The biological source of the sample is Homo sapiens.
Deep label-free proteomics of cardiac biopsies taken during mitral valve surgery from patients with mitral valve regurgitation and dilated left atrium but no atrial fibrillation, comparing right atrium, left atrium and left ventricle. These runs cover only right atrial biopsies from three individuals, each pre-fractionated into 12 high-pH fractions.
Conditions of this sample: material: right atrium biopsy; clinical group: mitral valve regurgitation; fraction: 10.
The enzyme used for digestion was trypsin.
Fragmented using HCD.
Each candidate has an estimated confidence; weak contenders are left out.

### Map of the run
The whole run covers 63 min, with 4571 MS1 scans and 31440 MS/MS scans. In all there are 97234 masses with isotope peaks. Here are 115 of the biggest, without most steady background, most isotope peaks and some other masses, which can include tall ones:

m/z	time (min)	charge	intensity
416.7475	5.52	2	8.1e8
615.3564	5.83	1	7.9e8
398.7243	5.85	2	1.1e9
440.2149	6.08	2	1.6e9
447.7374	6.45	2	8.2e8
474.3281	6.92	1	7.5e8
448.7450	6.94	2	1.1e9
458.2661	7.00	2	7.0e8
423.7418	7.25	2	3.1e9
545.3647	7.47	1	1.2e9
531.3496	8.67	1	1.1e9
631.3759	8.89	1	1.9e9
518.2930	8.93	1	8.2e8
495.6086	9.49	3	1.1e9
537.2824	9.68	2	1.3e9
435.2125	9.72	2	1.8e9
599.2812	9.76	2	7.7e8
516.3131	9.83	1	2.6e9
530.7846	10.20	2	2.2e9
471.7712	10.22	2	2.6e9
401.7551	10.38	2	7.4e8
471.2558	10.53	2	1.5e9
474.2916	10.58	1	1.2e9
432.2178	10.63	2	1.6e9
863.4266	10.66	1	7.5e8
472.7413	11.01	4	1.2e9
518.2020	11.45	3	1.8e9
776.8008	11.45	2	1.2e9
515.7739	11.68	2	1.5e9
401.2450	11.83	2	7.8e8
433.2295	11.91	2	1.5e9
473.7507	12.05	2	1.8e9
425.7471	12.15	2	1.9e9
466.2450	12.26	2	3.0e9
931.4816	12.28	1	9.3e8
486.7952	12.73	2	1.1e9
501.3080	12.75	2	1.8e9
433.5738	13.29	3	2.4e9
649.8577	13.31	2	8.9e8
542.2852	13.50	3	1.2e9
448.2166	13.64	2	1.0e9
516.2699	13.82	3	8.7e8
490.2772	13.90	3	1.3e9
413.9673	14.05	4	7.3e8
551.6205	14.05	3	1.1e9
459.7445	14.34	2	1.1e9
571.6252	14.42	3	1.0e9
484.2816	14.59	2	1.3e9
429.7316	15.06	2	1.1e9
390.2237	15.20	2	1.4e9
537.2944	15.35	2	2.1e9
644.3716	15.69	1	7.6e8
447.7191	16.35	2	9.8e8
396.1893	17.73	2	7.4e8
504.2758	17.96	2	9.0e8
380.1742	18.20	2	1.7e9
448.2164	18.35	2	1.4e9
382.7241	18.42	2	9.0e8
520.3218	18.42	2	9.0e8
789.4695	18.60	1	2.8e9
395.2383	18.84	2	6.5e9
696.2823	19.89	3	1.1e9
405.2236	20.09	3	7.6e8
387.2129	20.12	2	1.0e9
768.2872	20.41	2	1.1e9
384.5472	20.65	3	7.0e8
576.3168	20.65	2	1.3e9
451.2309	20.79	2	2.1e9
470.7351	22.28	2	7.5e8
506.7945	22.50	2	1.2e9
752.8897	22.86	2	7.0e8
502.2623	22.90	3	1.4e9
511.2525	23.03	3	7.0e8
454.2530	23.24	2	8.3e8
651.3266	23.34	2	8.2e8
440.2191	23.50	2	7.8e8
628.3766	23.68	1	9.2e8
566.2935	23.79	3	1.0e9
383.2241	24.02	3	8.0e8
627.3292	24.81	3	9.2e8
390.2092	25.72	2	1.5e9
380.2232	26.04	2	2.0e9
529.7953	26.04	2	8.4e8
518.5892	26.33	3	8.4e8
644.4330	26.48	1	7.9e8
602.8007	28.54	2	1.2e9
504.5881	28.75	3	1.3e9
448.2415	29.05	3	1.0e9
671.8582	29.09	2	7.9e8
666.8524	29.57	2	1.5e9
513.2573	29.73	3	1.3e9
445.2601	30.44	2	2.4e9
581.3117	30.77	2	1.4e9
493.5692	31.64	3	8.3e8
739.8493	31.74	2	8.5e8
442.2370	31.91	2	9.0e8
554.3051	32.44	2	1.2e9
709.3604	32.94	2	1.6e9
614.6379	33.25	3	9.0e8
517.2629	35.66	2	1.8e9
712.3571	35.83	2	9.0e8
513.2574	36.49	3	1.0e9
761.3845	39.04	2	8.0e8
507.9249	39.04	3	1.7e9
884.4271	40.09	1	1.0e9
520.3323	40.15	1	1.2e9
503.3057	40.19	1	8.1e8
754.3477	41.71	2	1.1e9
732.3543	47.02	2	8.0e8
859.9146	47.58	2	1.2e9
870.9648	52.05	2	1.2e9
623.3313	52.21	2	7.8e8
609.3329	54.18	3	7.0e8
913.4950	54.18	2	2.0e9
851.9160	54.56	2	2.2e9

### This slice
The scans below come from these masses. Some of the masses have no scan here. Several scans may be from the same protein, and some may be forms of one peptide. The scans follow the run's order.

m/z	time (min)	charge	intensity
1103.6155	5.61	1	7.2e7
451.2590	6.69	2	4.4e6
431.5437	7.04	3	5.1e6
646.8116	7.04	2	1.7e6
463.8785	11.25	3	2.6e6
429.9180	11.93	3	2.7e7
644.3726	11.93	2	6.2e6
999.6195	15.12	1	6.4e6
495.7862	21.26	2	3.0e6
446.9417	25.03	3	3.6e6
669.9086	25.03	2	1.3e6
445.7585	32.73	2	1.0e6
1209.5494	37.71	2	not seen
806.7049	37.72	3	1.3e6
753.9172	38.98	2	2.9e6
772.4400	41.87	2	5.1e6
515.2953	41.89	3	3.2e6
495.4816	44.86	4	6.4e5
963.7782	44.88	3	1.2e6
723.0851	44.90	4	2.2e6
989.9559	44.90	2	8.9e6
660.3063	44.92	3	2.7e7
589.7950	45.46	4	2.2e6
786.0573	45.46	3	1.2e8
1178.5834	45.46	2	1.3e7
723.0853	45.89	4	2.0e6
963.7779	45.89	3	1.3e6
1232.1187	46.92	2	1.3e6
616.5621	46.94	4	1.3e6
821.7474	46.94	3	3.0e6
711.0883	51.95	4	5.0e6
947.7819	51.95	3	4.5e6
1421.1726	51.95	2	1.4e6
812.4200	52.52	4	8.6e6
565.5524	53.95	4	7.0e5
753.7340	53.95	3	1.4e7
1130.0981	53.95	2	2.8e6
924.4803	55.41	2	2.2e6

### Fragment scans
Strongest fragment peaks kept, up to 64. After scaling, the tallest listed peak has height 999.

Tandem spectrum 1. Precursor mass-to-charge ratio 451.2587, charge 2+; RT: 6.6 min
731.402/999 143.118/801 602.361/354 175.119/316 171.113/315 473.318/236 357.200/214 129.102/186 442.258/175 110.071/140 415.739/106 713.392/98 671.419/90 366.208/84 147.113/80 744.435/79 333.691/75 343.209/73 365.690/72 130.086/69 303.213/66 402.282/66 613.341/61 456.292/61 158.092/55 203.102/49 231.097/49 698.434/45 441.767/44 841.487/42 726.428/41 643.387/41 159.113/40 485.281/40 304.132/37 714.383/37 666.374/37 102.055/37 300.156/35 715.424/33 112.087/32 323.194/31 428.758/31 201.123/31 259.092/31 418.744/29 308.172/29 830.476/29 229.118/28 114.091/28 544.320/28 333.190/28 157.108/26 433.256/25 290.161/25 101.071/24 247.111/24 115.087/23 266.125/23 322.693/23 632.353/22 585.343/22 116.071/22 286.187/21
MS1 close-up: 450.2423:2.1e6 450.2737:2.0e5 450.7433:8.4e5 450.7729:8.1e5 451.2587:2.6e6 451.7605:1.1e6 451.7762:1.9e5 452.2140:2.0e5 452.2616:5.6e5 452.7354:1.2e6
Proposed peptide: AVEEAVKR, probability 0.99
Labelled peaks: 731.402 (y6), 143.118 (a2), 602.361 (y5), 175.119 (y1), 171.113 (b2), 473.318 (y4), 357.200 (y6-18^2), 415.739 (y7^2), 713.392 (y6-18), 366.208 (y6^2), 303.213 (y2), 402.282 (y3), 456.292 (y4-17), 158.092 (y1-17), 231.097 (internal EE-28), 714.383 (y6-17), 102.055 (imm. E), 300.156 (b3), 112.087 (imm. R-17), 201.123 (internal VE-28), 259.092 (internal EE), 830.476 (y7), 229.118 (internal VE), 157.108 (y1-18), 286.187 (y2-17)
Probable co-eluting peptide: RTVQQLR, charge 2, m/z 450.77; its peaks: 485.281 (b4), 544.320 (y4), 613.341 (b5), 643.387 (y5), 726.428 (b6), 744.435 (y6)

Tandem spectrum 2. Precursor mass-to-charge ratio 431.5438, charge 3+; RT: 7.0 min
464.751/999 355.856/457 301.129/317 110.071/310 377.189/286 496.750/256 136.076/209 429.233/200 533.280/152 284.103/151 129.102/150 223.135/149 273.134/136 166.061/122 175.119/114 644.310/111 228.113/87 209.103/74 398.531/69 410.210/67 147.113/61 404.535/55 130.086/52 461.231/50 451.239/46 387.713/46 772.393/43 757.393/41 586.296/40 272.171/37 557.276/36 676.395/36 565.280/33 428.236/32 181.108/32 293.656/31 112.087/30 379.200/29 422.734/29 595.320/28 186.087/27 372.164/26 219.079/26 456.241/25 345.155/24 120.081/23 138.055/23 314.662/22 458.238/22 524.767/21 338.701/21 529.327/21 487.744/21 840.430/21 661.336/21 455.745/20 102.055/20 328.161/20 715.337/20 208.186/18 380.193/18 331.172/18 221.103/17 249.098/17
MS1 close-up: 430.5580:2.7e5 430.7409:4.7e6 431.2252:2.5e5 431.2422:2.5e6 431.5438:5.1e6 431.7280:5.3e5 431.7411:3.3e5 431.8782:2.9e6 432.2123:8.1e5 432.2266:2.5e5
Proposed peptide: YHAM[Oxidation]ISENRR, probability 0.99
Labelled peaks: 464.751 (y8-64^2), 301.129 (b2), 110.071 (imm. H), 377.189 (y9^3), 496.750 (y8^2), 136.076 (imm. Y), 429.233 (y7-64^2), 533.280 (y9-64^2), 223.135 (y3^2), 273.134 (a2), 175.119 (y1), 644.310 (y5-17), 410.210 (precursor-64^3), 461.231 (y7^2), 387.713 (y6^2), 757.393 (y6-17), 557.276 (y4-17), 565.280 (y9^2), 428.236 (y3-17), 112.087 (imm. R-17), 379.200 (y6-17^2), 372.164 (b3), 487.744 (y8-18^2), 661.336 (y5), 102.055 (imm. E), 331.172 (y5^2)

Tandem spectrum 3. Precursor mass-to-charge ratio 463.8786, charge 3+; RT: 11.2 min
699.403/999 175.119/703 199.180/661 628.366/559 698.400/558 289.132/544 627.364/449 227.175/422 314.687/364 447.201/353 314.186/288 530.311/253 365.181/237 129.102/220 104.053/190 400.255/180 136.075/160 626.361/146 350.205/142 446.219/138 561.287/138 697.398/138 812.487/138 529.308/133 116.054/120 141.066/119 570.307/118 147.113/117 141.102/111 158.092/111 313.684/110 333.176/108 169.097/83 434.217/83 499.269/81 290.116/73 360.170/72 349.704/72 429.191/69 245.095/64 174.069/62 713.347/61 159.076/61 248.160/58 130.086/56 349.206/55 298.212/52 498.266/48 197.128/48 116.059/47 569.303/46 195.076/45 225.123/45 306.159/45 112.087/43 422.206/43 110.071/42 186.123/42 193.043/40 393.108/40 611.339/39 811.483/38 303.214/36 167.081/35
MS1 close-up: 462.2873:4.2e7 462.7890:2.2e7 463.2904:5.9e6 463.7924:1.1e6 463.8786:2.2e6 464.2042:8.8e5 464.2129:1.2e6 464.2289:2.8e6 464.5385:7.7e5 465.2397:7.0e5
Proposed peptide: SKSEM[Oxidation]SYIDGEK, probability 0.90
Labelled peaks: 129.102 (y1-18), 104.053 (imm. M), 136.075 (imm. Y), 561.287 (y5), 147.113 (y1), 333.176 (y3), 130.086 (y1-17)

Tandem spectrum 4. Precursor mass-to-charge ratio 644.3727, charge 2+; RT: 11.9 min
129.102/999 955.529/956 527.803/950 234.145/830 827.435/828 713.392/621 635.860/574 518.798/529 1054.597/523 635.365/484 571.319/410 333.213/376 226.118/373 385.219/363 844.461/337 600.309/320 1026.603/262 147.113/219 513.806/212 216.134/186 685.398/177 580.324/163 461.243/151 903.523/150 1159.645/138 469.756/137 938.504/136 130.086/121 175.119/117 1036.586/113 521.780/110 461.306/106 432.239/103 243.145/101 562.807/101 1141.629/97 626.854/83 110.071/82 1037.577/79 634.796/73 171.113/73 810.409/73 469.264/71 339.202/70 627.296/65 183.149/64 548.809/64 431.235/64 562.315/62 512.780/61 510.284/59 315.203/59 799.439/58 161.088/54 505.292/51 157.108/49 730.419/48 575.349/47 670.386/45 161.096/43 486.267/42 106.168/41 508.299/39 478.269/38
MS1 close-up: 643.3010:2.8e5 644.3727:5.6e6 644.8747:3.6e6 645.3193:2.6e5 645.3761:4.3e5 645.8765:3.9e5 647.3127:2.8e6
Proposed peptide: RIDTNLNKVSK, probability 0.99
Labelled peaks: 129.102 (y1-18), 955.529 (b8), 527.803 (b9^2), 234.145 (y2), 827.435 (b7), 713.392 (b6), 635.860 (precursor-17^2), 518.798 (b9-18^2), 1054.597 (b9), 635.365 (precursor-18^2), 571.319 (b10^2), 333.213 (y3), 385.219 (b3), 600.309 (b5), 1026.603 (a9), 147.113 (y1), 216.134 (y2-18), 685.398 (a6), 903.523 (y8), 469.756 (b8-17^2), 938.504 (b8-17), 130.086 (y1-17), 1036.586 (b9-18), 461.306 (y4), 243.145 (internal NK), 562.807 (b10-17^2), 1141.629 (b10), 1037.577 (b9-17), 810.409 (b7-17), 469.264 (b8-18^2), 562.315 (b10-18^2), 315.203 (y3-18), 799.439 (a7), 575.349 (y5), 486.267 (b4), 478.269 (b8^2)

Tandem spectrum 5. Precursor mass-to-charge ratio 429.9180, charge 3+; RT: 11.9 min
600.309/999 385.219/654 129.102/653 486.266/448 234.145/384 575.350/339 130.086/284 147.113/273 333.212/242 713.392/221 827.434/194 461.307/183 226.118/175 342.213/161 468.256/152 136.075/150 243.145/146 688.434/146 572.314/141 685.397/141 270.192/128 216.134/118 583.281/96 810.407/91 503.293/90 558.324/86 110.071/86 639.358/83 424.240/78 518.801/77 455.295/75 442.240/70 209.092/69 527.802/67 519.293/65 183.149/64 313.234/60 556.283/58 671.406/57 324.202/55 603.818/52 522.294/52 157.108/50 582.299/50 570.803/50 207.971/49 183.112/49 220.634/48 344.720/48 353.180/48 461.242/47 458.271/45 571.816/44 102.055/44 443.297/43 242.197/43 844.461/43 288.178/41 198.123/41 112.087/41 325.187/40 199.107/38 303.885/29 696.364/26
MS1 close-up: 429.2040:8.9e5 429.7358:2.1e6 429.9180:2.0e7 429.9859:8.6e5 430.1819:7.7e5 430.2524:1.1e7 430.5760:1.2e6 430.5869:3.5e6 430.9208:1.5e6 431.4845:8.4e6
Same neutral mass as scan 4, in a different charge state and at about the same time. Shared peaks include scan 4's b6, b7, b9^2, y1, y2, y3, y4 and y5.
Proposed peptide: RIDTNLNKVSK, probability 0.99
Labelled peaks: 600.309 (b5), 385.219 (b3), 129.102 (y1-18), 486.266 (b4), 234.145 (y2), 575.350 (y5), 130.086 (y1-17), 147.113 (y1), 333.212 (y3), 713.392 (b6), 827.434 (b7), 461.307 (y4), 342.213 (internal NKV), 468.256 (b4-18), 243.145 (internal NK), 688.434 (y6), 572.314 (a5), 685.397 (a6), 270.192 (b2), 216.134 (y2-18), 583.281 (b5-17), 810.407 (b7-17), 558.324 (y5-17), 424.240 (precursor-17^3), 518.801 (b9-18^2), 455.295 (internal LNKV), 527.802 (b9^2), 519.293 (b9-17^2), 671.406 (y6-17), 582.299 (b5-18), 344.720 (y6^2), 458.271 (a4), 443.297 (y4-18), 242.197 (a2), 288.178 (y5^2), 112.087 (imm. R-17), 696.364 (b6-17)

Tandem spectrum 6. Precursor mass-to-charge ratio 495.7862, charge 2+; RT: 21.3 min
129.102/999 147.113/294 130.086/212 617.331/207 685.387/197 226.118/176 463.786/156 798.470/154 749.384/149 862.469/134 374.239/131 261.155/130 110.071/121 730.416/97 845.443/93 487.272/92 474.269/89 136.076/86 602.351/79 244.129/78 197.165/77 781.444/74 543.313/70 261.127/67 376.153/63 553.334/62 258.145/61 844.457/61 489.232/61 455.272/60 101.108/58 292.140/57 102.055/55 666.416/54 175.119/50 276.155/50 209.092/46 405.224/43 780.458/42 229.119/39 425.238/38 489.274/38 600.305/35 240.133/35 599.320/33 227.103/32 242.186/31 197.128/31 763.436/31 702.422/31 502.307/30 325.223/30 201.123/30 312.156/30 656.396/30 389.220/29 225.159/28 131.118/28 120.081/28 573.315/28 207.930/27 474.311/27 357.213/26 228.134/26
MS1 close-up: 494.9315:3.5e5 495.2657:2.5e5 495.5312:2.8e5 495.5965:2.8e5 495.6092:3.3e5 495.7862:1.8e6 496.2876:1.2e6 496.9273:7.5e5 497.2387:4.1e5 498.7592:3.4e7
Proposed peptide: KLM[Oxidation]LDLNK, probability 0.99
Labelled peaks: 129.102 (y1-18), 147.113 (y1), 130.086 (y1-17), 617.331 (b5), 685.387 (y6-64), 463.786 (precursor-64^2), 798.470 (y7-64), 749.384 (y6), 862.469 (y7), 374.239 (y3), 261.155 (y2), 730.416 (b6), 845.443 (y7-17), 487.272 (precursor-17^2), 602.351 (y5), 244.129 (y2-17), 376.153 (internal M[Oxidation]LD), 553.334 (b5-64), 844.457 (b7), 101.108 (a1), 666.416 (b6-64), 780.458 (b7-64), 600.305 (b5-17), 599.320 (b5-18), 242.186 (b2), 702.422 (a6), 502.307 (b4), 325.223 (b3-64), 389.220 (b3), 225.159 (b2-17), 474.311 (a4), 357.213 (y3-17)

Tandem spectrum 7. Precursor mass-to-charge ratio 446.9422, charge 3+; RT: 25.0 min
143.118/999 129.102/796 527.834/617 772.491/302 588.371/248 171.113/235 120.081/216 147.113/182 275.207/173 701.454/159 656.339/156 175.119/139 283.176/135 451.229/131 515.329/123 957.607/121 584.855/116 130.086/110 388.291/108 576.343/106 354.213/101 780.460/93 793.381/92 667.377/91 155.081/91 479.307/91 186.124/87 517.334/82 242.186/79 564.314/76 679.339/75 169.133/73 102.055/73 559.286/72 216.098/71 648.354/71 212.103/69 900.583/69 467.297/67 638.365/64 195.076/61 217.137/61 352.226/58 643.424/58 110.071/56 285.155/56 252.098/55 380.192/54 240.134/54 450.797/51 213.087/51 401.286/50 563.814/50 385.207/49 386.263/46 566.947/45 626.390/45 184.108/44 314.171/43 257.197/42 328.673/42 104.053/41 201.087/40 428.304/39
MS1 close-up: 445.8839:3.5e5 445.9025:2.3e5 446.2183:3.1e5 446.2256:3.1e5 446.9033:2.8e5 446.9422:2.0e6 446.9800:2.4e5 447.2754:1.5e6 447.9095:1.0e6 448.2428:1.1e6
Proposed peptide: GLNPGKAIAEIKK, probability 0.99
Labelled peaks: 143.118 (a2), 129.102 (y1-18), 527.834 (y10^2), 772.491 (y7), 588.371 (y5), 171.113 (b2), 147.113 (y1), 275.207 (y2), 701.454 (y6), 283.176 (internal PGK), 957.607 (y9), 584.855 (y11^2), 130.086 (y1-17), 388.291 (y3), 576.343 (y11-17^2), 354.213 (internal PGKA), 155.081 (internal PG), 479.307 (y9^2), 186.124 (internal GK), 517.334 (y4), 242.186 (internal IK), 102.055 (imm. E), 212.103 (internal NP), 900.583 (y8), 467.297 (internal PGKAI), 638.365 (b7), 352.226 (y10^3), 285.155 (b3), 450.797 (y8^2), 385.207 (internal AIAE), 184.108 (internal NP-28), 314.171 (internal IAE), 257.197 (y2-18), 201.087 (internal AE)

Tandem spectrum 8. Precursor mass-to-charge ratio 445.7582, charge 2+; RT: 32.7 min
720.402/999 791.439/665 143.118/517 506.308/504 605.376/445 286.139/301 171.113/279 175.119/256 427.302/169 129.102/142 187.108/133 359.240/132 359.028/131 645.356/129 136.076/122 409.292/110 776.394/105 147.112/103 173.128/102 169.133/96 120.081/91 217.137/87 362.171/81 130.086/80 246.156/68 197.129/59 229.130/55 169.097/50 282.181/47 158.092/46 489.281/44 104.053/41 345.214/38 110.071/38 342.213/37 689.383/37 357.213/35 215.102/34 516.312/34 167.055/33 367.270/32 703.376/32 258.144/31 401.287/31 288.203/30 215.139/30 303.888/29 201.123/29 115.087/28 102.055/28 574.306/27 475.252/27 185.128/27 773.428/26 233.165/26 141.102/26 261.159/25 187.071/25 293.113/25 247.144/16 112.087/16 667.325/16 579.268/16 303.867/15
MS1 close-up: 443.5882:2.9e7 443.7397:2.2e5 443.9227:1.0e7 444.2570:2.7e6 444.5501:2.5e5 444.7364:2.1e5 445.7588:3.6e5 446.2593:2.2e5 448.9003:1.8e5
Proposed peptide: VADVFLAR, probability 0.99
Labelled peaks: 720.402 (y6), 791.439 (y7), 143.118 (a2), 506.308 (y4), 605.376 (y5), 286.139 (b3), 171.113 (b2), 175.119 (y1), 187.108 (internal DV-28), 359.240 (y3), 645.356 (b6), 120.081 (imm. F), 362.171 (internal DVF), 246.156 (y2), 229.130 (y2-17), 158.092 (y1-17), 489.281 (y4-17), 342.213 (y3-17), 215.102 (internal DV), 703.376 (y6-17), 258.144 (a3), 475.252 (internal DVFL), 185.128 (internal LA), 773.428 (y7-18), 233.165 (internal FL-28), 261.159 (internal FL), 187.071 (internal AD), 247.144 (internal VF), 112.087 (imm. R-17)

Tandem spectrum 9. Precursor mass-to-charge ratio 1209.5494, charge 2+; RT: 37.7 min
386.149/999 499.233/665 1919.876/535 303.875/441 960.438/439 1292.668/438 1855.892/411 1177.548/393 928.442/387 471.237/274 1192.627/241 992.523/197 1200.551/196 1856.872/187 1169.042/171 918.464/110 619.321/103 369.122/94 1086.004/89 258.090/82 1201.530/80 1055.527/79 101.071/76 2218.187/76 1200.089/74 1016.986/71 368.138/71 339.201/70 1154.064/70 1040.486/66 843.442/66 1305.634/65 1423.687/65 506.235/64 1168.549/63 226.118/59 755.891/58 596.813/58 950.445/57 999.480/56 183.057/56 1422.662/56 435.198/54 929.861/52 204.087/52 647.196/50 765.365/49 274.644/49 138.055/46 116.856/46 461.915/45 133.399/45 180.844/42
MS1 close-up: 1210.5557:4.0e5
Proposed peptide: C[Carbamidomethyl]PQLPGGGAQM[Oxidation]YSHGIELAC[Carbamidomethyl]QK, probability 0.90
Labelled peaks: 386.149 (b3), 499.233 (b4), 1919.876 (y18), 960.438 (y18^2), 1177.548 (precursor-64^2), 928.442 (y18-64^2), 471.237 (a4), 1200.551 (precursor-18^2), 918.464 (y8), 619.321 (y5), 369.122 (b3-17), 258.090 (b2), 1055.527 (y9), 101.071 (imm. Q), 1016.986 (y19^2), 368.138 (b3-18), 339.201 (internal PQL), 843.442 (y7-18), 1305.634 (y11), 506.235 (y4), 226.118 (internal PQ), 435.198 (y3)

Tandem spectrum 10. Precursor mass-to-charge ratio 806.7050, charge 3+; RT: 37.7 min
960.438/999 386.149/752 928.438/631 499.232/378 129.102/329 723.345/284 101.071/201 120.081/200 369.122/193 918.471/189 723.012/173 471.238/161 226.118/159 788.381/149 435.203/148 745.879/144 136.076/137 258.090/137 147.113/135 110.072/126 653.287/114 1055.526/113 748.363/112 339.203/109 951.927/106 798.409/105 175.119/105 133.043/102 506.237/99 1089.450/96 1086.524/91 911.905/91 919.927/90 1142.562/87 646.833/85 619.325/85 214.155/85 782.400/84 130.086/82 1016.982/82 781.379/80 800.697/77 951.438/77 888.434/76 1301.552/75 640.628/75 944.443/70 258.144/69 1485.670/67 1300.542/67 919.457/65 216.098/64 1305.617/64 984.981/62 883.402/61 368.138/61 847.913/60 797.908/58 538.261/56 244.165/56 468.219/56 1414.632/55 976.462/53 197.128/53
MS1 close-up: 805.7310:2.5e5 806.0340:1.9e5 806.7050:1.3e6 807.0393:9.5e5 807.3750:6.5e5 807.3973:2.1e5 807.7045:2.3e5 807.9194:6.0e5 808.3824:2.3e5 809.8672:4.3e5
The same neutral mass as scan 9, at another charge and at about the same time. Shared peaks include that scan's y3, y4, y5, y8, y9, y11, y18^2 and y19^2.
Proposed peptide: C[Carbamidomethyl]PQLPGGGAQM[Oxidation]YSHGIELAC[Carbamidomethyl]QK, probability 0.99
Labelled peaks: 960.438 (y18^2), 386.149 (b3), 928.438 (y18-64^2), 499.232 (b4), 129.102 (y1-18), 101.071 (imm. Q), 369.122 (b3-17), 918.471 (y8), 471.238 (a4), 226.118 (internal PQ), 435.203 (y3), 136.076 (imm. Y), 258.090 (b2), 147.113 (y1), 110.072 (imm. H), 1055.526 (y9), 748.363 (y6), 339.203 (internal PQL), 951.927 (y18-17^2), 133.043 (a1), 506.237 (y4), 911.905 (y17^2), 1142.562 (y10), 619.325 (y5), 130.086 (y1-17), 1016.982 (y19^2), 800.697 (precursor-18^3), 951.438 (y18-18^2), 258.144 (y2-17), 1305.617 (y11), 984.981 (y19-64^2), 883.402 (y16^2), 368.138 (b3-18), 468.219 (internal PGGGAQ)

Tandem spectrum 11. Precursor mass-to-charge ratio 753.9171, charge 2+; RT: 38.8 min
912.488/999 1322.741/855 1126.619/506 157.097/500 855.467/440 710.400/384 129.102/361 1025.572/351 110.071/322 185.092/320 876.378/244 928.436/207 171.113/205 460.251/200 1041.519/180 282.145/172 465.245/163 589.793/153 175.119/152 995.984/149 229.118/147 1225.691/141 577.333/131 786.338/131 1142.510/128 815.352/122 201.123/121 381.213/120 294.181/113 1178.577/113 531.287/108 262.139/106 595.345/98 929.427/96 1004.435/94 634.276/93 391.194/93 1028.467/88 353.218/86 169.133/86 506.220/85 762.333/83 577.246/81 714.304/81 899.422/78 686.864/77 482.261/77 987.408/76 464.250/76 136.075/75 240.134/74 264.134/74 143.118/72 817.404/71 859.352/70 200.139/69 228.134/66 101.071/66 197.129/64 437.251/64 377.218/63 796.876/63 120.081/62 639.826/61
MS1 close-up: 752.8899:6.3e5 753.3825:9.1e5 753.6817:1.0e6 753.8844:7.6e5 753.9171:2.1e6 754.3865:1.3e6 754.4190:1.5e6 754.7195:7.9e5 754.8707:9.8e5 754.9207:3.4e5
Proposed peptide: SPPVTLGPNLAPTSR, probability 0.99
Labelled peaks: 912.488 (y9), 1322.741 (y13), 1126.619 (y11), 157.097 (a2), 855.467 (y8), 710.400 (y14^2), 1025.572 (y10), 185.092 (b2), 171.113 (internal LG), 460.251 (y4), 282.145 (b3), 175.119 (y1), 1225.691 (y12), 577.333 (b6-18), 201.123 (internal VT), 381.213 (b4), 294.181 (internal PPV), 531.287 (y5), 595.345 (b6), 353.218 (a4), 169.133 (internal PV-28), 482.261 (b5), 464.250 (b5-18), 264.134 (b3-18), 143.118 (internal LG-28), 200.139 (internal NL-28), 228.134 (internal NL), 197.129 (internal PV)

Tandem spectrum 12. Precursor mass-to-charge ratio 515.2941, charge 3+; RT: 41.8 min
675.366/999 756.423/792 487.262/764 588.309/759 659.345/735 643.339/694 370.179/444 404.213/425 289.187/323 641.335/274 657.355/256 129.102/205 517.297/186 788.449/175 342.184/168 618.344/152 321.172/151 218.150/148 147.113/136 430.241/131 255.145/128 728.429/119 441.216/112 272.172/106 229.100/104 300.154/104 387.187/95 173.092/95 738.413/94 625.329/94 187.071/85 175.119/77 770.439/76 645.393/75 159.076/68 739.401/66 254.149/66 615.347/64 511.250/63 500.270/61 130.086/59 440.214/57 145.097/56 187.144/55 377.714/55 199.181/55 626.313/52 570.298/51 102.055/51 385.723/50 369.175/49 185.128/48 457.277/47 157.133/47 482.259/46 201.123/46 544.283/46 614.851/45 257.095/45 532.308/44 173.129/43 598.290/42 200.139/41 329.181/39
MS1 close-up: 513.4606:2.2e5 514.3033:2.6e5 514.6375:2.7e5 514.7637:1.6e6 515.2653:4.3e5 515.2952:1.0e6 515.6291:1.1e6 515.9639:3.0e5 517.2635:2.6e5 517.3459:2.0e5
Proposed peptide: KQSLGELIGTLN[Deamidated]AAK, probability 0.99
Labelled peaks: 675.366 (y7), 756.423 (b7), 643.339 (b6), 404.213 (y4), 289.187 (y3), 657.355 (y7-18), 129.102 (y1-18), 517.297 (y5), 788.449 (y8), 618.344 (y6), 218.150 (y2), 147.113 (y1), 728.429 (a7), 300.154 (internal LGE), 387.187 (y4-17), 738.413 (b7-18), 625.329 (b6-18), 187.071 (internal GE), 770.439 (y8-18), 159.076 (internal GT), 739.401 (b7-17), 615.347 (a6), 500.270 (y5-17), 130.086 (y1-17), 145.097 (y3^2), 626.313 (b6-17), 102.055 (imm. E), 385.723 (y8-18^2), 457.277 (b4), 201.123 (y2-17), 200.139 (y2-18), 329.181 (y7-18^2)

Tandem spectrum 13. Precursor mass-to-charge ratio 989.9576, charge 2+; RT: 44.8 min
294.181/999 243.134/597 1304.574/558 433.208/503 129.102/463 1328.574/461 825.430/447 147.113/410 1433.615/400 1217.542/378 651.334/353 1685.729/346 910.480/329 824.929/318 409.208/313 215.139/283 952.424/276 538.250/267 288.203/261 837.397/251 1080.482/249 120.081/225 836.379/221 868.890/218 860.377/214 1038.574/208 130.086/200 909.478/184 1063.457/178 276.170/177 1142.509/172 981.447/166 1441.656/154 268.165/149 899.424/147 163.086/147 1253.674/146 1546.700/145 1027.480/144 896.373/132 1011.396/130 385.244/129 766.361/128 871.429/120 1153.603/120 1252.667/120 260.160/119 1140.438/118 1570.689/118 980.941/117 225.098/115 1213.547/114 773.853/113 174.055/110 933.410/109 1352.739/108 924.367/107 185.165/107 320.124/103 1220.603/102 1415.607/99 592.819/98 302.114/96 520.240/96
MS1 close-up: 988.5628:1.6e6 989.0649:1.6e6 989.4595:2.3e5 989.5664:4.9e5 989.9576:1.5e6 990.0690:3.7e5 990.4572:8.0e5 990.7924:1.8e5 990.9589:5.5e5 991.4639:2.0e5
Proposed peptide: IEW[Trp->Kynurenin]LESHQDADIEDFK, probability 0.90
Labelled peaks: 294.181 (y2), 243.134 (b2), 1304.574 (y11), 433.208 (b3), 129.102 (y1-18), 1328.574 (b11), 147.113 (y1), 1433.615 (y12), 1217.542 (y10), 651.334 (y5), 1685.729 (b14), 409.208 (y3), 215.139 (a2), 952.424 (y8), 538.250 (y4), 837.397 (y7), 1080.482 (y9), 120.081 (imm. F), 868.890 (y14^2), 860.377 (y14-17^2), 130.086 (y1-17), 1063.457 (y9-17), 276.170 (y2-18), 1142.509 (b9), 981.447 (precursor-17^2), 1441.656 (b12), 899.424 (b7), 1546.700 (y13), 1027.480 (b8), 766.361 (y6), 871.429 (a7), 1570.689 (b13), 980.941 (precursor-18^2), 225.098 (internal SH), 1213.547 (b10), 773.853 (y13^2), 933.410 (y15^2), 320.124 (internal EW[Trp->Kynurenin]), 1415.607 (y12-18), 302.114 (internal EW[Trp->Kynurenin]-18), 520.240 (y4-18)

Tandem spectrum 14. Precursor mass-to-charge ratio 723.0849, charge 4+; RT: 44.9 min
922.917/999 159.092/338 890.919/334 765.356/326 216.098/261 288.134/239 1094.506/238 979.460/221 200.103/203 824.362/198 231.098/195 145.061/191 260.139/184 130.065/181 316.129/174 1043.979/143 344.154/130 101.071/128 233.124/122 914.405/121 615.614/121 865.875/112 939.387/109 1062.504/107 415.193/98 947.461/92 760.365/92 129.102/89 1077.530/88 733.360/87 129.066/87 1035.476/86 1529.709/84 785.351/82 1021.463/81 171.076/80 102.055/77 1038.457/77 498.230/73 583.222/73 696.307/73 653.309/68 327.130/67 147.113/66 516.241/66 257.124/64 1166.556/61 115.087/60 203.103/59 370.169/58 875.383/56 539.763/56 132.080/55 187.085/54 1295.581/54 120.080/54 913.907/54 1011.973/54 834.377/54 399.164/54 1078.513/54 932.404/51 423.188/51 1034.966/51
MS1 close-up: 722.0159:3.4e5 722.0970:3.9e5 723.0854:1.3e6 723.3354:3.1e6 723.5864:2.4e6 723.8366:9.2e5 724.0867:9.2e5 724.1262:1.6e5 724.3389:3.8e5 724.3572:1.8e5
Proposed peptide: SGAQATWTELPW[Dioxidation]PHEKVDGALC[Carbamidomethyl]M[Oxidation]EK, probability 0.90
Labelled peaks: 922.917 (y15^2), 159.092 (imm. W), 890.919 (y15-64^2), 765.356 (y13^2), 216.098 (b3), 288.134 (internal TW), 1094.506 (y18^2), 979.460 (y16^2), 200.103 (internal AQ), 824.362 (y7), 231.098 (internal TE), 145.061 (b2), 260.139 (internal TW-28), 316.129 (internal PW[Dioxidation]), 1043.979 (y17^2), 344.154 (b4), 101.071 (imm. Q), 914.405 (b9-18), 615.614 (y15^3), 865.875 (y14-17^2), 939.387 (y8), 1062.504 (y18-64^2), 415.193 (b5), 947.461 (y16-64^2), 760.365 (y7-64), 129.102 (y1-18), 733.360 (y13-64^2), 129.066 (internal GA), 1035.476 (y17-17^2), 1529.709 (y13), 785.351 (b8-18), 102.055 (imm. E), 1038.457 (y9), 498.230 (b6-18), 583.222 (y4), 696.307 (y5), 653.309 (y16^3), 327.130 (b4-17), 147.113 (y1), 516.241 (b6), 257.124 (internal GAQ), 1166.556 (y10), 203.103 (internal TE-28), 913.907 (y15-18^2), 932.404 (b9), 423.188 (y3), 1034.966 (y17-18^2)

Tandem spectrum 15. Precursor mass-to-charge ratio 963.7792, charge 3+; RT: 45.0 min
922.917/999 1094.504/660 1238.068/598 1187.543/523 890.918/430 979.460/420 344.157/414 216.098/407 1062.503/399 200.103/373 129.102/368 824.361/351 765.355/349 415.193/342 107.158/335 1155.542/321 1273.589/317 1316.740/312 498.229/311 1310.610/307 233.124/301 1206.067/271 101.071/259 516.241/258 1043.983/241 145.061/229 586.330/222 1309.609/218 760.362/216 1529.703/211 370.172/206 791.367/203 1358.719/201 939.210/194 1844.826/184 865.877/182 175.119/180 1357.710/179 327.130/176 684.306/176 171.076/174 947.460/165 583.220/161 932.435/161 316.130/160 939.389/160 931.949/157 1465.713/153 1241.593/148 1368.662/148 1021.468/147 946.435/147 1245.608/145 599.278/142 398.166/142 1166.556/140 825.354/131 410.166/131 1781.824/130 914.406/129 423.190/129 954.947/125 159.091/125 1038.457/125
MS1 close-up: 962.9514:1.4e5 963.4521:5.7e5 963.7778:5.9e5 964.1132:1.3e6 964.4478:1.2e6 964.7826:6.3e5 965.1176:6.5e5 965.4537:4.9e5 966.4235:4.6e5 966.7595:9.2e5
The same neutral mass as scan 14, in a different charge state and at about the same time. Recurring here: scan 14's y9, y10, y13, y13^2, y15^2, y16^2, y17^2 and y18^2.
Proposed peptide: SGAQATWTELPW[Dioxidation]PHEKVDGALC[Carbamidomethyl]M[Oxidation]EK, probability 0.90
Labelled peaks: 922.917 (y15^2), 1094.504 (y18^2), 1238.068 (y20^2), 1187.543 (y19^2), 890.918 (y15-64^2), 979.460 (y16^2), 344.157 (b4), 216.098 (b3), 1062.503 (y18-64^2), 200.103 (internal AQ), 129.102 (y1-18), 824.361 (y7), 765.355 (y13^2), 415.193 (b5), 1155.542 (y19-64^2), 1273.589 (y21^2), 498.229 (b6-18), 1206.067 (y20-64^2), 101.071 (imm. Q), 516.241 (b6), 1043.983 (y17^2), 145.061 (b2), 760.362 (y7-64), 1529.703 (y13), 1844.826 (y15), 865.877 (y14-17^2), 327.130 (b4-17), 684.306 (b7-18), 947.460 (y16-64^2), 583.220 (y4), 316.130 (internal PW[Dioxidation]), 939.389 (y8), 1465.713 (y13-64), 1241.593 (y21-64^2), 1368.662 (y12-64), 398.166 (b5-17), 1166.556 (y10), 914.406 (b9-18), 423.190 (y3), 159.091 (imm. W), 1038.457 (y9)

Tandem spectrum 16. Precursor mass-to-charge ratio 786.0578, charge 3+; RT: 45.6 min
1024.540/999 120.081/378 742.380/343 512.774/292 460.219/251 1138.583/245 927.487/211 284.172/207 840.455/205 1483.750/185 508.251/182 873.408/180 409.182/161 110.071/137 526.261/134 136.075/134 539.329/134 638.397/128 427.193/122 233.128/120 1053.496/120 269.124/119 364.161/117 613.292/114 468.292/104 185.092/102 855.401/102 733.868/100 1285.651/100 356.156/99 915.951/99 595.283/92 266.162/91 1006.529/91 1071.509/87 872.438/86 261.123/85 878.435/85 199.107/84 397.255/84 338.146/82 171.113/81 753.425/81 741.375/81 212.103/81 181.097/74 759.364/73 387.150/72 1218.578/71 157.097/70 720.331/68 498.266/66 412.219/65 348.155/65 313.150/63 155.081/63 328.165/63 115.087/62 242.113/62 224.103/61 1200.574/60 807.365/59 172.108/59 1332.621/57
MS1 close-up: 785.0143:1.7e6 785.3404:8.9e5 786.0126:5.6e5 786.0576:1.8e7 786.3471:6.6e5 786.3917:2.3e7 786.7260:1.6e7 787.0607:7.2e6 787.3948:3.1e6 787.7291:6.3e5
Proposed peptide: GGPGSAVSPYPTFNPSSDVAALHK, probability 0.99
Labelled peaks: 1024.540 (y10), 120.081 (imm. F), 742.380 (y14^2), 512.774 (y10^2), 460.219 (internal PTFN), 1138.583 (y11), 927.487 (y9), 284.172 (y2), 840.455 (y8), 1483.750 (y14), 508.251 (b7-18), 873.408 (b10), 409.182 (b6-18), 110.071 (imm. H), 526.261 (b7), 136.075 (imm. Y), 539.329 (y5), 638.397 (y6), 427.193 (b6), 233.128 (internal PY-28), 1053.496 (b12-18), 269.124 (b4), 613.292 (b8), 468.292 (y4), 185.092 (internal SP), 855.401 (b10-18), 733.868 (y14-17^2), 1285.651 (y12), 356.156 (b5), 915.951 (y17^2), 595.283 (b8-18), 266.162 (y2-18), 1006.529 (y10-18), 1071.509 (b12), 872.438 (y16^2), 261.123 (internal PY), 199.107 (internal PT), 397.255 (y3), 338.146 (b5-18), 171.113 (internal AV), 753.425 (y7), 212.103 (b3), 181.097 (internal PT-18), 387.150 (internal PSSD), 1218.578 (b13), 157.097 (internal SP-28), 720.331 (internal PYPTFN), 498.266 (a7), 412.219 (y8-17^2), 348.155 (internal SPY), 313.150 (internal PGSA), 155.081 (internal GP), 242.113 (internal PGS), 224.103 (internal PGS-18), 1200.574 (b13-18), 1332.621 (b14)

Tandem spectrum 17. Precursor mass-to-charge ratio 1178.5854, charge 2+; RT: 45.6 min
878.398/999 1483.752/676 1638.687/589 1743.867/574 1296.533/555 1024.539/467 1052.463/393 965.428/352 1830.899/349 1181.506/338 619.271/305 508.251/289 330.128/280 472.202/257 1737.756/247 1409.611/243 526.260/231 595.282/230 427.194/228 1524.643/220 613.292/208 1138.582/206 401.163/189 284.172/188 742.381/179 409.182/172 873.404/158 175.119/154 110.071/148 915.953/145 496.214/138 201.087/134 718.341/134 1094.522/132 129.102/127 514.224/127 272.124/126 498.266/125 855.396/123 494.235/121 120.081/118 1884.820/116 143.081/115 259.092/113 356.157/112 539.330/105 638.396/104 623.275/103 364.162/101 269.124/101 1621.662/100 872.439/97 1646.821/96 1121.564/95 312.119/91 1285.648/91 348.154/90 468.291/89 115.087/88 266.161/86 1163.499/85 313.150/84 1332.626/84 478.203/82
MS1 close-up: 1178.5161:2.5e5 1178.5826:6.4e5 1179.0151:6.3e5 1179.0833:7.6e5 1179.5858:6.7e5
Same neutral mass as scan 16, at another charge and at about the same time. The peaks in common include scan 16's y6, y10, y11, y12, y14, y14^2, y16^2 and y17^2.
Proposed peptide: GGPGSAVSPYPTFNPSSDVAALHK, probability 0.99
Labelled peaks: 1483.752 (y14), 1743.867 (y16), 1024.539 (y10), 1830.899 (y17), 508.251 (b7-18), 526.260 (b7), 595.282 (b8-18), 427.194 (b6), 613.292 (b8), 1138.582 (y11), 284.172 (y2), 742.381 (y14^2), 409.182 (b6-18), 873.404 (b10), 110.071 (imm. H), 915.953 (y17^2), 129.102 (y1-18), 272.124 (internal PSS), 498.266 (a7), 855.396 (b10-18), 120.081 (imm. F), 143.081 (internal AA), 356.157 (b5), 539.330 (y5), 638.396 (y6), 269.124 (b4), 872.439 (y16^2), 1646.821 (y15), 1121.564 (y22^2), 1285.648 (y12), 348.154 (internal SPY), 468.291 (y4), 115.087 (internal AA-28), 266.161 (y2-18), 313.150 (internal PGSA), 1332.626 (b14)

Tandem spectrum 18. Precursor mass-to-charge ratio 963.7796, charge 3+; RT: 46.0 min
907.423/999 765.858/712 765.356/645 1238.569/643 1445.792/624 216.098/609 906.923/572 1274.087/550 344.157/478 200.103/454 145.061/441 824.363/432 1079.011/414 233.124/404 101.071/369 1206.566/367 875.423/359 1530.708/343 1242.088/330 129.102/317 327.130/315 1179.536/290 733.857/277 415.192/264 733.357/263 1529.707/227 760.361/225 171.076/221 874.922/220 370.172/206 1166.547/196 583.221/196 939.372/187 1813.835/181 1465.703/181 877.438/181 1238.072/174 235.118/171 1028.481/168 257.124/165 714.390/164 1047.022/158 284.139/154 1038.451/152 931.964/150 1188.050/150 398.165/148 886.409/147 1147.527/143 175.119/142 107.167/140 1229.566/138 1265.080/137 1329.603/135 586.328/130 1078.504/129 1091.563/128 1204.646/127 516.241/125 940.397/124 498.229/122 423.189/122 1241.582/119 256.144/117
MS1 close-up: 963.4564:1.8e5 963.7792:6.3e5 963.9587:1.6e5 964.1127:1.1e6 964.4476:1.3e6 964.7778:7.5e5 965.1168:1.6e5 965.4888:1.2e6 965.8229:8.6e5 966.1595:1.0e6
Same precursor as scan 15. A modification may sit on another residue here, which would move the fragments between the two sites. Shared peaks include that scan's y3, y4, y7, y9, y10, y13, y13^2 and y20^2.
Proposed peptide: SGAQATW[Dioxidation]TELPWPHEKVDGALC[Carbamidomethyl]M[Oxidation]EK, probability 0.90
Labelled peaks: 907.423 (y15^2 isotope), 765.858 (y13^2 isotope), 765.356 (y13^2), 216.098 (b3), 906.923 (y15^2), 344.157 (b4), 145.061 (b2), 824.363 (y7), 101.071 (imm. Q), 875.423 (y15-64^2 isotope), 1530.708 (y13 isotope), 129.102 (y1-18), 327.130 (b4-17), 733.857 (y13-64^2 isotope), 415.192 (b5), 733.357 (y13-64^2), 1529.707 (y13), 760.361 (y7-64), 874.922 (y15-64^2), 1166.547 (y10), 583.221 (y4), 1465.703 (y13-64), 1238.072 (y20^2), 257.124 (internal GAQ), 1038.451 (y9), 398.165 (b5-17), 1265.080 (y21-17^2), 1078.504 (y18^2), 516.241 (b6), 498.229 (b6-18), 423.189 (y3)

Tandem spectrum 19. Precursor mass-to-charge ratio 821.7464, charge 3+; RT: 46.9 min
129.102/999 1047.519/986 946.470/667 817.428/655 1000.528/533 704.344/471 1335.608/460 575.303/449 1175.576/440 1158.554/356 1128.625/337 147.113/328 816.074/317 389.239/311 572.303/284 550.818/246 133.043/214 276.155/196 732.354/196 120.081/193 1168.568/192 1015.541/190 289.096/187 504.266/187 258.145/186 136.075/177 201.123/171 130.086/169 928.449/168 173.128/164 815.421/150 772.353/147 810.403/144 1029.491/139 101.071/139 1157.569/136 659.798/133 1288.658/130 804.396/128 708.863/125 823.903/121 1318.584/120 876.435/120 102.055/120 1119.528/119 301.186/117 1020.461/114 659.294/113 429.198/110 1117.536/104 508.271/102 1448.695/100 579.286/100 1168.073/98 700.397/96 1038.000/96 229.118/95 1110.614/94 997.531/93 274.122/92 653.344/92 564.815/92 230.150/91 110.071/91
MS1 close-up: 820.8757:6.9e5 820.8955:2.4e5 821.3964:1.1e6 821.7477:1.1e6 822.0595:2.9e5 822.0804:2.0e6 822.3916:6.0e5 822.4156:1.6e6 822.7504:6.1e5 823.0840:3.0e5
Proposed peptide: KTNLDKDLSLC[Carbamidomethyl]QTELEADLEK, probability 0.99
Labelled peaks: 129.102 (y1-18), 1047.519 (y9), 946.470 (y8), 817.428 (y7), 704.344 (y6), 1335.608 (y11), 575.303 (y5), 1175.576 (y10), 1158.554 (y10-17), 1128.625 (b10), 147.113 (y1), 816.074 (precursor-17^3), 389.239 (y3), 572.303 (b5), 133.043 (imm. C(cam)), 276.155 (y2), 1168.568 (y20^2 isotope), 1015.541 (b9), 289.096 (internal C[Carbamidomethyl]Q), 504.266 (y4), 258.145 (y2-18), 201.123 (internal LS), 130.086 (y1-17), 173.128 (internal LS-28), 815.421 (b7), 101.071 (imm. Q), 1157.569 (y10-18), 659.798 (y11-17^2), 1288.658 (b11), 708.863 (b12^2), 823.903 (b14^2), 1318.584 (y11-17), 102.055 (imm. E), 429.198 (internal LEAD), 1117.536 (y19^2), 508.271 (b9^2), 1448.695 (y12), 579.286 (y10-18^2), 1168.073 (y20^2), 700.397 (b6), 1038.000 (b18^2), 229.118 (internal LD), 1110.614 (b10-18), 997.531 (b9-18), 274.122 (internal LC[Carbamidomethyl]), 564.815 (b10^2), 230.150 (b2)

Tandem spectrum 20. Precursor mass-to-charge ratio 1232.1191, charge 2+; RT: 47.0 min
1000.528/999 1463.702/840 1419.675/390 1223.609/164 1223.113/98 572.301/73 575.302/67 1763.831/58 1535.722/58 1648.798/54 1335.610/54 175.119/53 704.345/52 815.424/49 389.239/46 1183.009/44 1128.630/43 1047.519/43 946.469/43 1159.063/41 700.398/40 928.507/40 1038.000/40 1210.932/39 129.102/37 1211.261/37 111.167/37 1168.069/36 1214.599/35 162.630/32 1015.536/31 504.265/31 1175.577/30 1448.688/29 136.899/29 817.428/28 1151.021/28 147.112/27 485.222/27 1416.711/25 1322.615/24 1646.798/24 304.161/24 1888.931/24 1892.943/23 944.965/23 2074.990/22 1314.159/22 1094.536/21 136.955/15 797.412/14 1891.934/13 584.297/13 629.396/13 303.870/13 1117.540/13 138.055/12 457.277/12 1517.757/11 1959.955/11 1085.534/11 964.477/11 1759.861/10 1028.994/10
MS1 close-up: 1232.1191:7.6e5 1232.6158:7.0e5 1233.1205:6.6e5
The same neutral mass and time as scan 19, whose y7, y8, y9, y10, y11, y12, y19^2 and y20^2 are here too. So it is probably the same peptide, although on its own this scan gives no match.
Proposed peptide: unassigned

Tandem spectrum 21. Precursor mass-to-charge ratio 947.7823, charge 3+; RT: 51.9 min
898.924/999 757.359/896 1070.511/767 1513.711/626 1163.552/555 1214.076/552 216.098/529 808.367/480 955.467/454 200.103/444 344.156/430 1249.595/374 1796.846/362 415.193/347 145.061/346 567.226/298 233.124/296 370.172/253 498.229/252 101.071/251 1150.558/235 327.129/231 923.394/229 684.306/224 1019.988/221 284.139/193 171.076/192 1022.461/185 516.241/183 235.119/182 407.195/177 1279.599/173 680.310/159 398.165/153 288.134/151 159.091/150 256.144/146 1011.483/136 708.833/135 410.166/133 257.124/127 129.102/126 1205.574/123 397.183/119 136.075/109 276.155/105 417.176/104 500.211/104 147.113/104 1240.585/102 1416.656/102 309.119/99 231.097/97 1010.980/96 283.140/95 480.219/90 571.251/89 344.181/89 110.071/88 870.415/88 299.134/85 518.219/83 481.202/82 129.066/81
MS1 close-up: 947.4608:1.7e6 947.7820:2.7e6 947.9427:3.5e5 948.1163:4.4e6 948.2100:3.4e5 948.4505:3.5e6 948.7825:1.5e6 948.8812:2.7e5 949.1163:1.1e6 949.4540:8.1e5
Relative to scan 14, the neutral mass is about 47.99 Da lighter. Shared peaks include scan 14's b2, b3, b4, b5, b6 and y1. Moved by the same mass, divided by the ion's charge: that scan's y15^2 to 898.924, y16^2 to 955.467, y17^2 to 1019.988, y18^2 to 1070.511.
Proposed peptide: SGAQATWTELPWPHEKVDGALC[Carbamidomethyl]MEK, probability 0.99
Labelled peaks: 898.924 (y15^2), 757.359 (y13^2), 1070.511 (y18^2), 1513.711 (y13), 1163.552 (y19^2), 1214.076 (y20^2), 216.098 (b3), 808.367 (y7), 955.467 (y16^2), 200.103 (internal AQ), 344.156 (b4), 1249.595 (y21^2), 1796.846 (y15), 415.193 (b5), 145.061 (b2), 567.226 (y4), 498.229 (b6-18), 101.071 (imm. Q), 1150.558 (y10), 327.129 (b4-17), 923.394 (y8), 684.306 (b7-18), 1019.988 (y17^2), 284.139 (internal PW), 1022.461 (y9), 516.241 (b6), 235.119 (internal PH), 407.195 (y3), 1279.599 (y11), 680.310 (y5), 398.165 (b5-17), 288.134 (internal TW), 159.091 (imm. W), 256.144 (internal PW-28), 1011.483 (y17-17^2), 708.833 (y12^2), 257.124 (internal GAQ), 129.102 (y1-18), 397.183 (b5-18), 276.155 (y2), 417.176 (internal WTE), 147.113 (y1), 1240.585 (y21-18^2), 1416.656 (y12), 231.097 (internal TE), 1010.980 (y17-18^2), 344.181 (internal TEL), 110.071 (imm. H), 129.066 (internal GA)

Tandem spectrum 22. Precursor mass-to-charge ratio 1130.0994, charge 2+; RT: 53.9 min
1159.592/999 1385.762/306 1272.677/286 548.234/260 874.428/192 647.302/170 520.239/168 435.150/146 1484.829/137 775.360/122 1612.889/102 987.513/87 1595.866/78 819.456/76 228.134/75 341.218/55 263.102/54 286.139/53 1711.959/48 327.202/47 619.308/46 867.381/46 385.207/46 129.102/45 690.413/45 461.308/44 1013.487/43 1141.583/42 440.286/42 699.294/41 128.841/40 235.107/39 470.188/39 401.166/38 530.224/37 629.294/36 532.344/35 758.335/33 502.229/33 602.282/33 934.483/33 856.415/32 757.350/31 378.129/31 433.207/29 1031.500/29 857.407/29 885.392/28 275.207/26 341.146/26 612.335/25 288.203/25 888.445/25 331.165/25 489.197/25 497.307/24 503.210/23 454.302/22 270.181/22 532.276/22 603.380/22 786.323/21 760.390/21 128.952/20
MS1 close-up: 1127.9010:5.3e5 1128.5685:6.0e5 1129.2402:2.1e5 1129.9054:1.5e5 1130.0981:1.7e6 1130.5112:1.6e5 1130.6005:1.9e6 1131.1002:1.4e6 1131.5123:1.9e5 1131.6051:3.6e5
Proposed peptide: DFDGLVQVIIPQDESAASVKK, probability 0.99
Labelled peaks: 1159.592 (y11), 1385.762 (y13), 1272.677 (y12), 548.234 (b5), 874.428 (b8), 647.302 (b6), 520.239 (a5), 435.150 (b4), 1484.829 (y14), 775.360 (b7), 1612.889 (y15), 987.513 (b9), 1595.866 (y15-17), 819.456 (y8), 228.134 (internal VQ), 341.218 (internal LVQ), 263.102 (b2), 286.139 (internal DGL), 1711.959 (y16), 327.202 (internal VQV), 619.308 (a6), 385.207 (internal DGLV), 129.102 (y1-18), 690.413 (y7), 461.308 (y4), 1141.583 (y11-18), 440.286 (internal LVQV), 235.107 (a2), 470.188 (internal PQDE), 530.224 (b5-18), 629.294 (b6-18), 532.344 (y5), 758.335 (b7-17), 934.483 (y9), 856.415 (b8-18), 757.350 (b7-18), 378.129 (b3), 433.207 (internal FDGL), 857.407 (b8-17), 275.207 (y2), 341.146 (internal PQD), 454.302 (internal QVII), 270.181 (internal GLV), 603.380 (y6)

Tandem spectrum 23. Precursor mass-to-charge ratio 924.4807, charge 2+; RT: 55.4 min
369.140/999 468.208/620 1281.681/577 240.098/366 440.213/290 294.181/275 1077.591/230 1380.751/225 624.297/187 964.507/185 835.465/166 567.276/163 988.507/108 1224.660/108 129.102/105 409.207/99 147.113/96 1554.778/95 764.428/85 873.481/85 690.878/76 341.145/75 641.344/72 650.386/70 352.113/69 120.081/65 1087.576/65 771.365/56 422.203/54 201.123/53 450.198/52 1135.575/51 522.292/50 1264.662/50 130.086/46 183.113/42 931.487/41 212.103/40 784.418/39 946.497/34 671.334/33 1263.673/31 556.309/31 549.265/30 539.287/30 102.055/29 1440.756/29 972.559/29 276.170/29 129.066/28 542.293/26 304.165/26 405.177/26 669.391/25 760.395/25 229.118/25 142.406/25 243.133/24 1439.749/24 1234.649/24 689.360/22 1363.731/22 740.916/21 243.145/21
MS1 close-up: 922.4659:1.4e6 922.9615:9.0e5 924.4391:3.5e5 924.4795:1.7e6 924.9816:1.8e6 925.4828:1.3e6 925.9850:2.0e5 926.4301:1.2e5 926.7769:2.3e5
Proposed peptide: [Gln->pyro-Glu]-QQEVVGFLEANKIDFK, probability 0.99
Labelled peaks: 369.140 (b3), 468.208 (b4), 1281.681 (y11), 240.098 (b2), 440.213 (a4), 294.181 (y2), 1077.591 (y9), 1380.751 (y12), 624.297 (b6), 964.507 (y8), 835.465 (y7), 567.276 (b5), 1224.660 (y10), 129.102 (y1-18), 409.207 (y3), 147.113 (y1), 1554.778 (b14), 764.428 (y6), 690.878 (y12^2), 341.145 (a3), 641.344 (y11^2), 650.386 (y5), 352.113 (b3-17), 120.081 (imm. F), 771.365 (b7), 201.123 (internal EV-28), 450.198 (b4-18), 522.292 (y4), 1264.662 (y11-17), 130.086 (y1-17), 212.103 (a2), 946.497 (y8-18), 1263.673 (y11-18), 549.265 (b5-18), 102.055 (imm. E), 1440.756 (b13 isotope), 276.170 (y2-18), 304.165 (internal VGF), 229.118 (internal EV), 243.133 (internal LE), 1439.749 (b13), 1363.731 (y12-17), 243.145 (internal NK)

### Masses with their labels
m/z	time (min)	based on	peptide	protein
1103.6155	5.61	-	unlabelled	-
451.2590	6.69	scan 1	AVEEAVKR	CCDC91
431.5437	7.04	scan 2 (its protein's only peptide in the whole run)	YHAM[Oxidation]ISENRR	CCDC127 (rests on one peptide)
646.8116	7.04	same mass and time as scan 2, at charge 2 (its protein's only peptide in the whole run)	YHAM[Oxidation]ISENRR	CCDC127 (rests on one peptide)
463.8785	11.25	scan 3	SKSEM[Oxidation]SYIDGEK	SORBS1
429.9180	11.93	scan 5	RIDTNLNKVSK	SDHB
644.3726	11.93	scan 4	RIDTNLNKVSK	SDHB
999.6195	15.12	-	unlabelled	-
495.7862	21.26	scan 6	KLM[Oxidation]LDLNK	HADHB
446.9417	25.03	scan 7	GLNPGKAIAEIKK	SDHB
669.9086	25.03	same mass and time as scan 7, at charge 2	GLNPGKAIAEIKK	SDHB
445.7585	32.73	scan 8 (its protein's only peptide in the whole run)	VADVFLAR	FGD5 (rests on one peptide)
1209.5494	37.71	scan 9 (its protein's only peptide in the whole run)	C[Carbamidomethyl]PQLPGGGAQM[Oxidation]YSHGIELAC[Carbamidomethyl]QK	CDC37L1 (rests on one peptide)
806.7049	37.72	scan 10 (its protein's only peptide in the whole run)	C[Carbamidomethyl]PQLPGGGAQM[Oxidation]YSHGIELAC[Carbamidomethyl]QK	CDC37L1 (rests on one peptide)
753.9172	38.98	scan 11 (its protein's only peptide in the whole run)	SPPVTLGPNLAPTSR	INPP5J (rests on one peptide)
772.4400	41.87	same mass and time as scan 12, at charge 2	KQSLGELIGTLN[Deamidated]AAK	TPI1
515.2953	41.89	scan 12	KQSLGELIGTLN[Deamidated]AAK	TPI1
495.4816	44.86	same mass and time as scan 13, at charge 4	IEW[Trp->Kynurenin]LESHQDADIEDFK	HSPA5
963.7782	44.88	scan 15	SGAQATWTELPW[Dioxidation]PHEKVDGALC[Carbamidomethyl]M[Oxidation]EK	HPX
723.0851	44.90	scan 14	SGAQATWTELPW[Dioxidation]PHEKVDGALC[Carbamidomethyl]M[Oxidation]EK	HPX
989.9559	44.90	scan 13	IEW[Trp->Kynurenin]LESHQDADIEDFK	HSPA5
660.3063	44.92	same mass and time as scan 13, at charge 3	IEW[Trp->Kynurenin]LESHQDADIEDFK	HSPA5
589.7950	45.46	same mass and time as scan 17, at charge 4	GGPGSAVSPYPTFNPSSDVAALHK	ANXA1
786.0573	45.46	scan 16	GGPGSAVSPYPTFNPSSDVAALHK	ANXA1
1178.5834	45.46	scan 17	GGPGSAVSPYPTFNPSSDVAALHK	ANXA1
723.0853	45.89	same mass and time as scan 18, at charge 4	SGAQATW[Dioxidation]TELPWPHEKVDGALC[Carbamidomethyl]M[Oxidation]EK	HPX
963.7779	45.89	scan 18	SGAQATW[Dioxidation]TELPWPHEKVDGALC[Carbamidomethyl]M[Oxidation]EK	HPX
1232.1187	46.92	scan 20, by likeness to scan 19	KTNLDKDLSLC[Carbamidomethyl]QTELEADLEK	SORBS1
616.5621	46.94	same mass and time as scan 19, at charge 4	KTNLDKDLSLC[Carbamidomethyl]QTELEADLEK	SORBS1
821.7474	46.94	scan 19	KTNLDKDLSLC[Carbamidomethyl]QTELEADLEK	SORBS1
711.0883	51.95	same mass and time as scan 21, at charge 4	SGAQATWTELPWPHEKVDGALC[Carbamidomethyl]MEK	HPX
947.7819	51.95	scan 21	SGAQATWTELPWPHEKVDGALC[Carbamidomethyl]MEK	HPX
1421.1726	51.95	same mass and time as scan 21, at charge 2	SGAQATWTELPWPHEKVDGALC[Carbamidomethyl]MEK	HPX
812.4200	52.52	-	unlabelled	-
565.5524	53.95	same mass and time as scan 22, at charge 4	DFDGLVQVIIPQDESAASVKK	DARS2
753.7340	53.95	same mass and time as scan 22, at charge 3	DFDGLVQVIIPQDESAASVKK	DARS2
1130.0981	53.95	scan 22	DFDGLVQVIIPQDESAASVKK	DARS2
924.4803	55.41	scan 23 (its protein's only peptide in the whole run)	[Gln->pyro-Glu]-QQEVVGFLEANKIDFK	SH3BGR (rests on one peptide)

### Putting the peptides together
- Scans 3 and 19: 2 peptides of Sorbin and SH3 domain-containing protein 1 (SORBS1, Q9BX66). These scans cover residues 479-490 and 601-621 of its 1292 residues.
- Scans 4, 5 and 7: 2 peptides of Succinate dehydrogenase [ubiquinone] iron-sulfur subunit, mitochondrial (SDHB, P21912). These scans cover residues 116-126 and 256-268 of its 280 residues.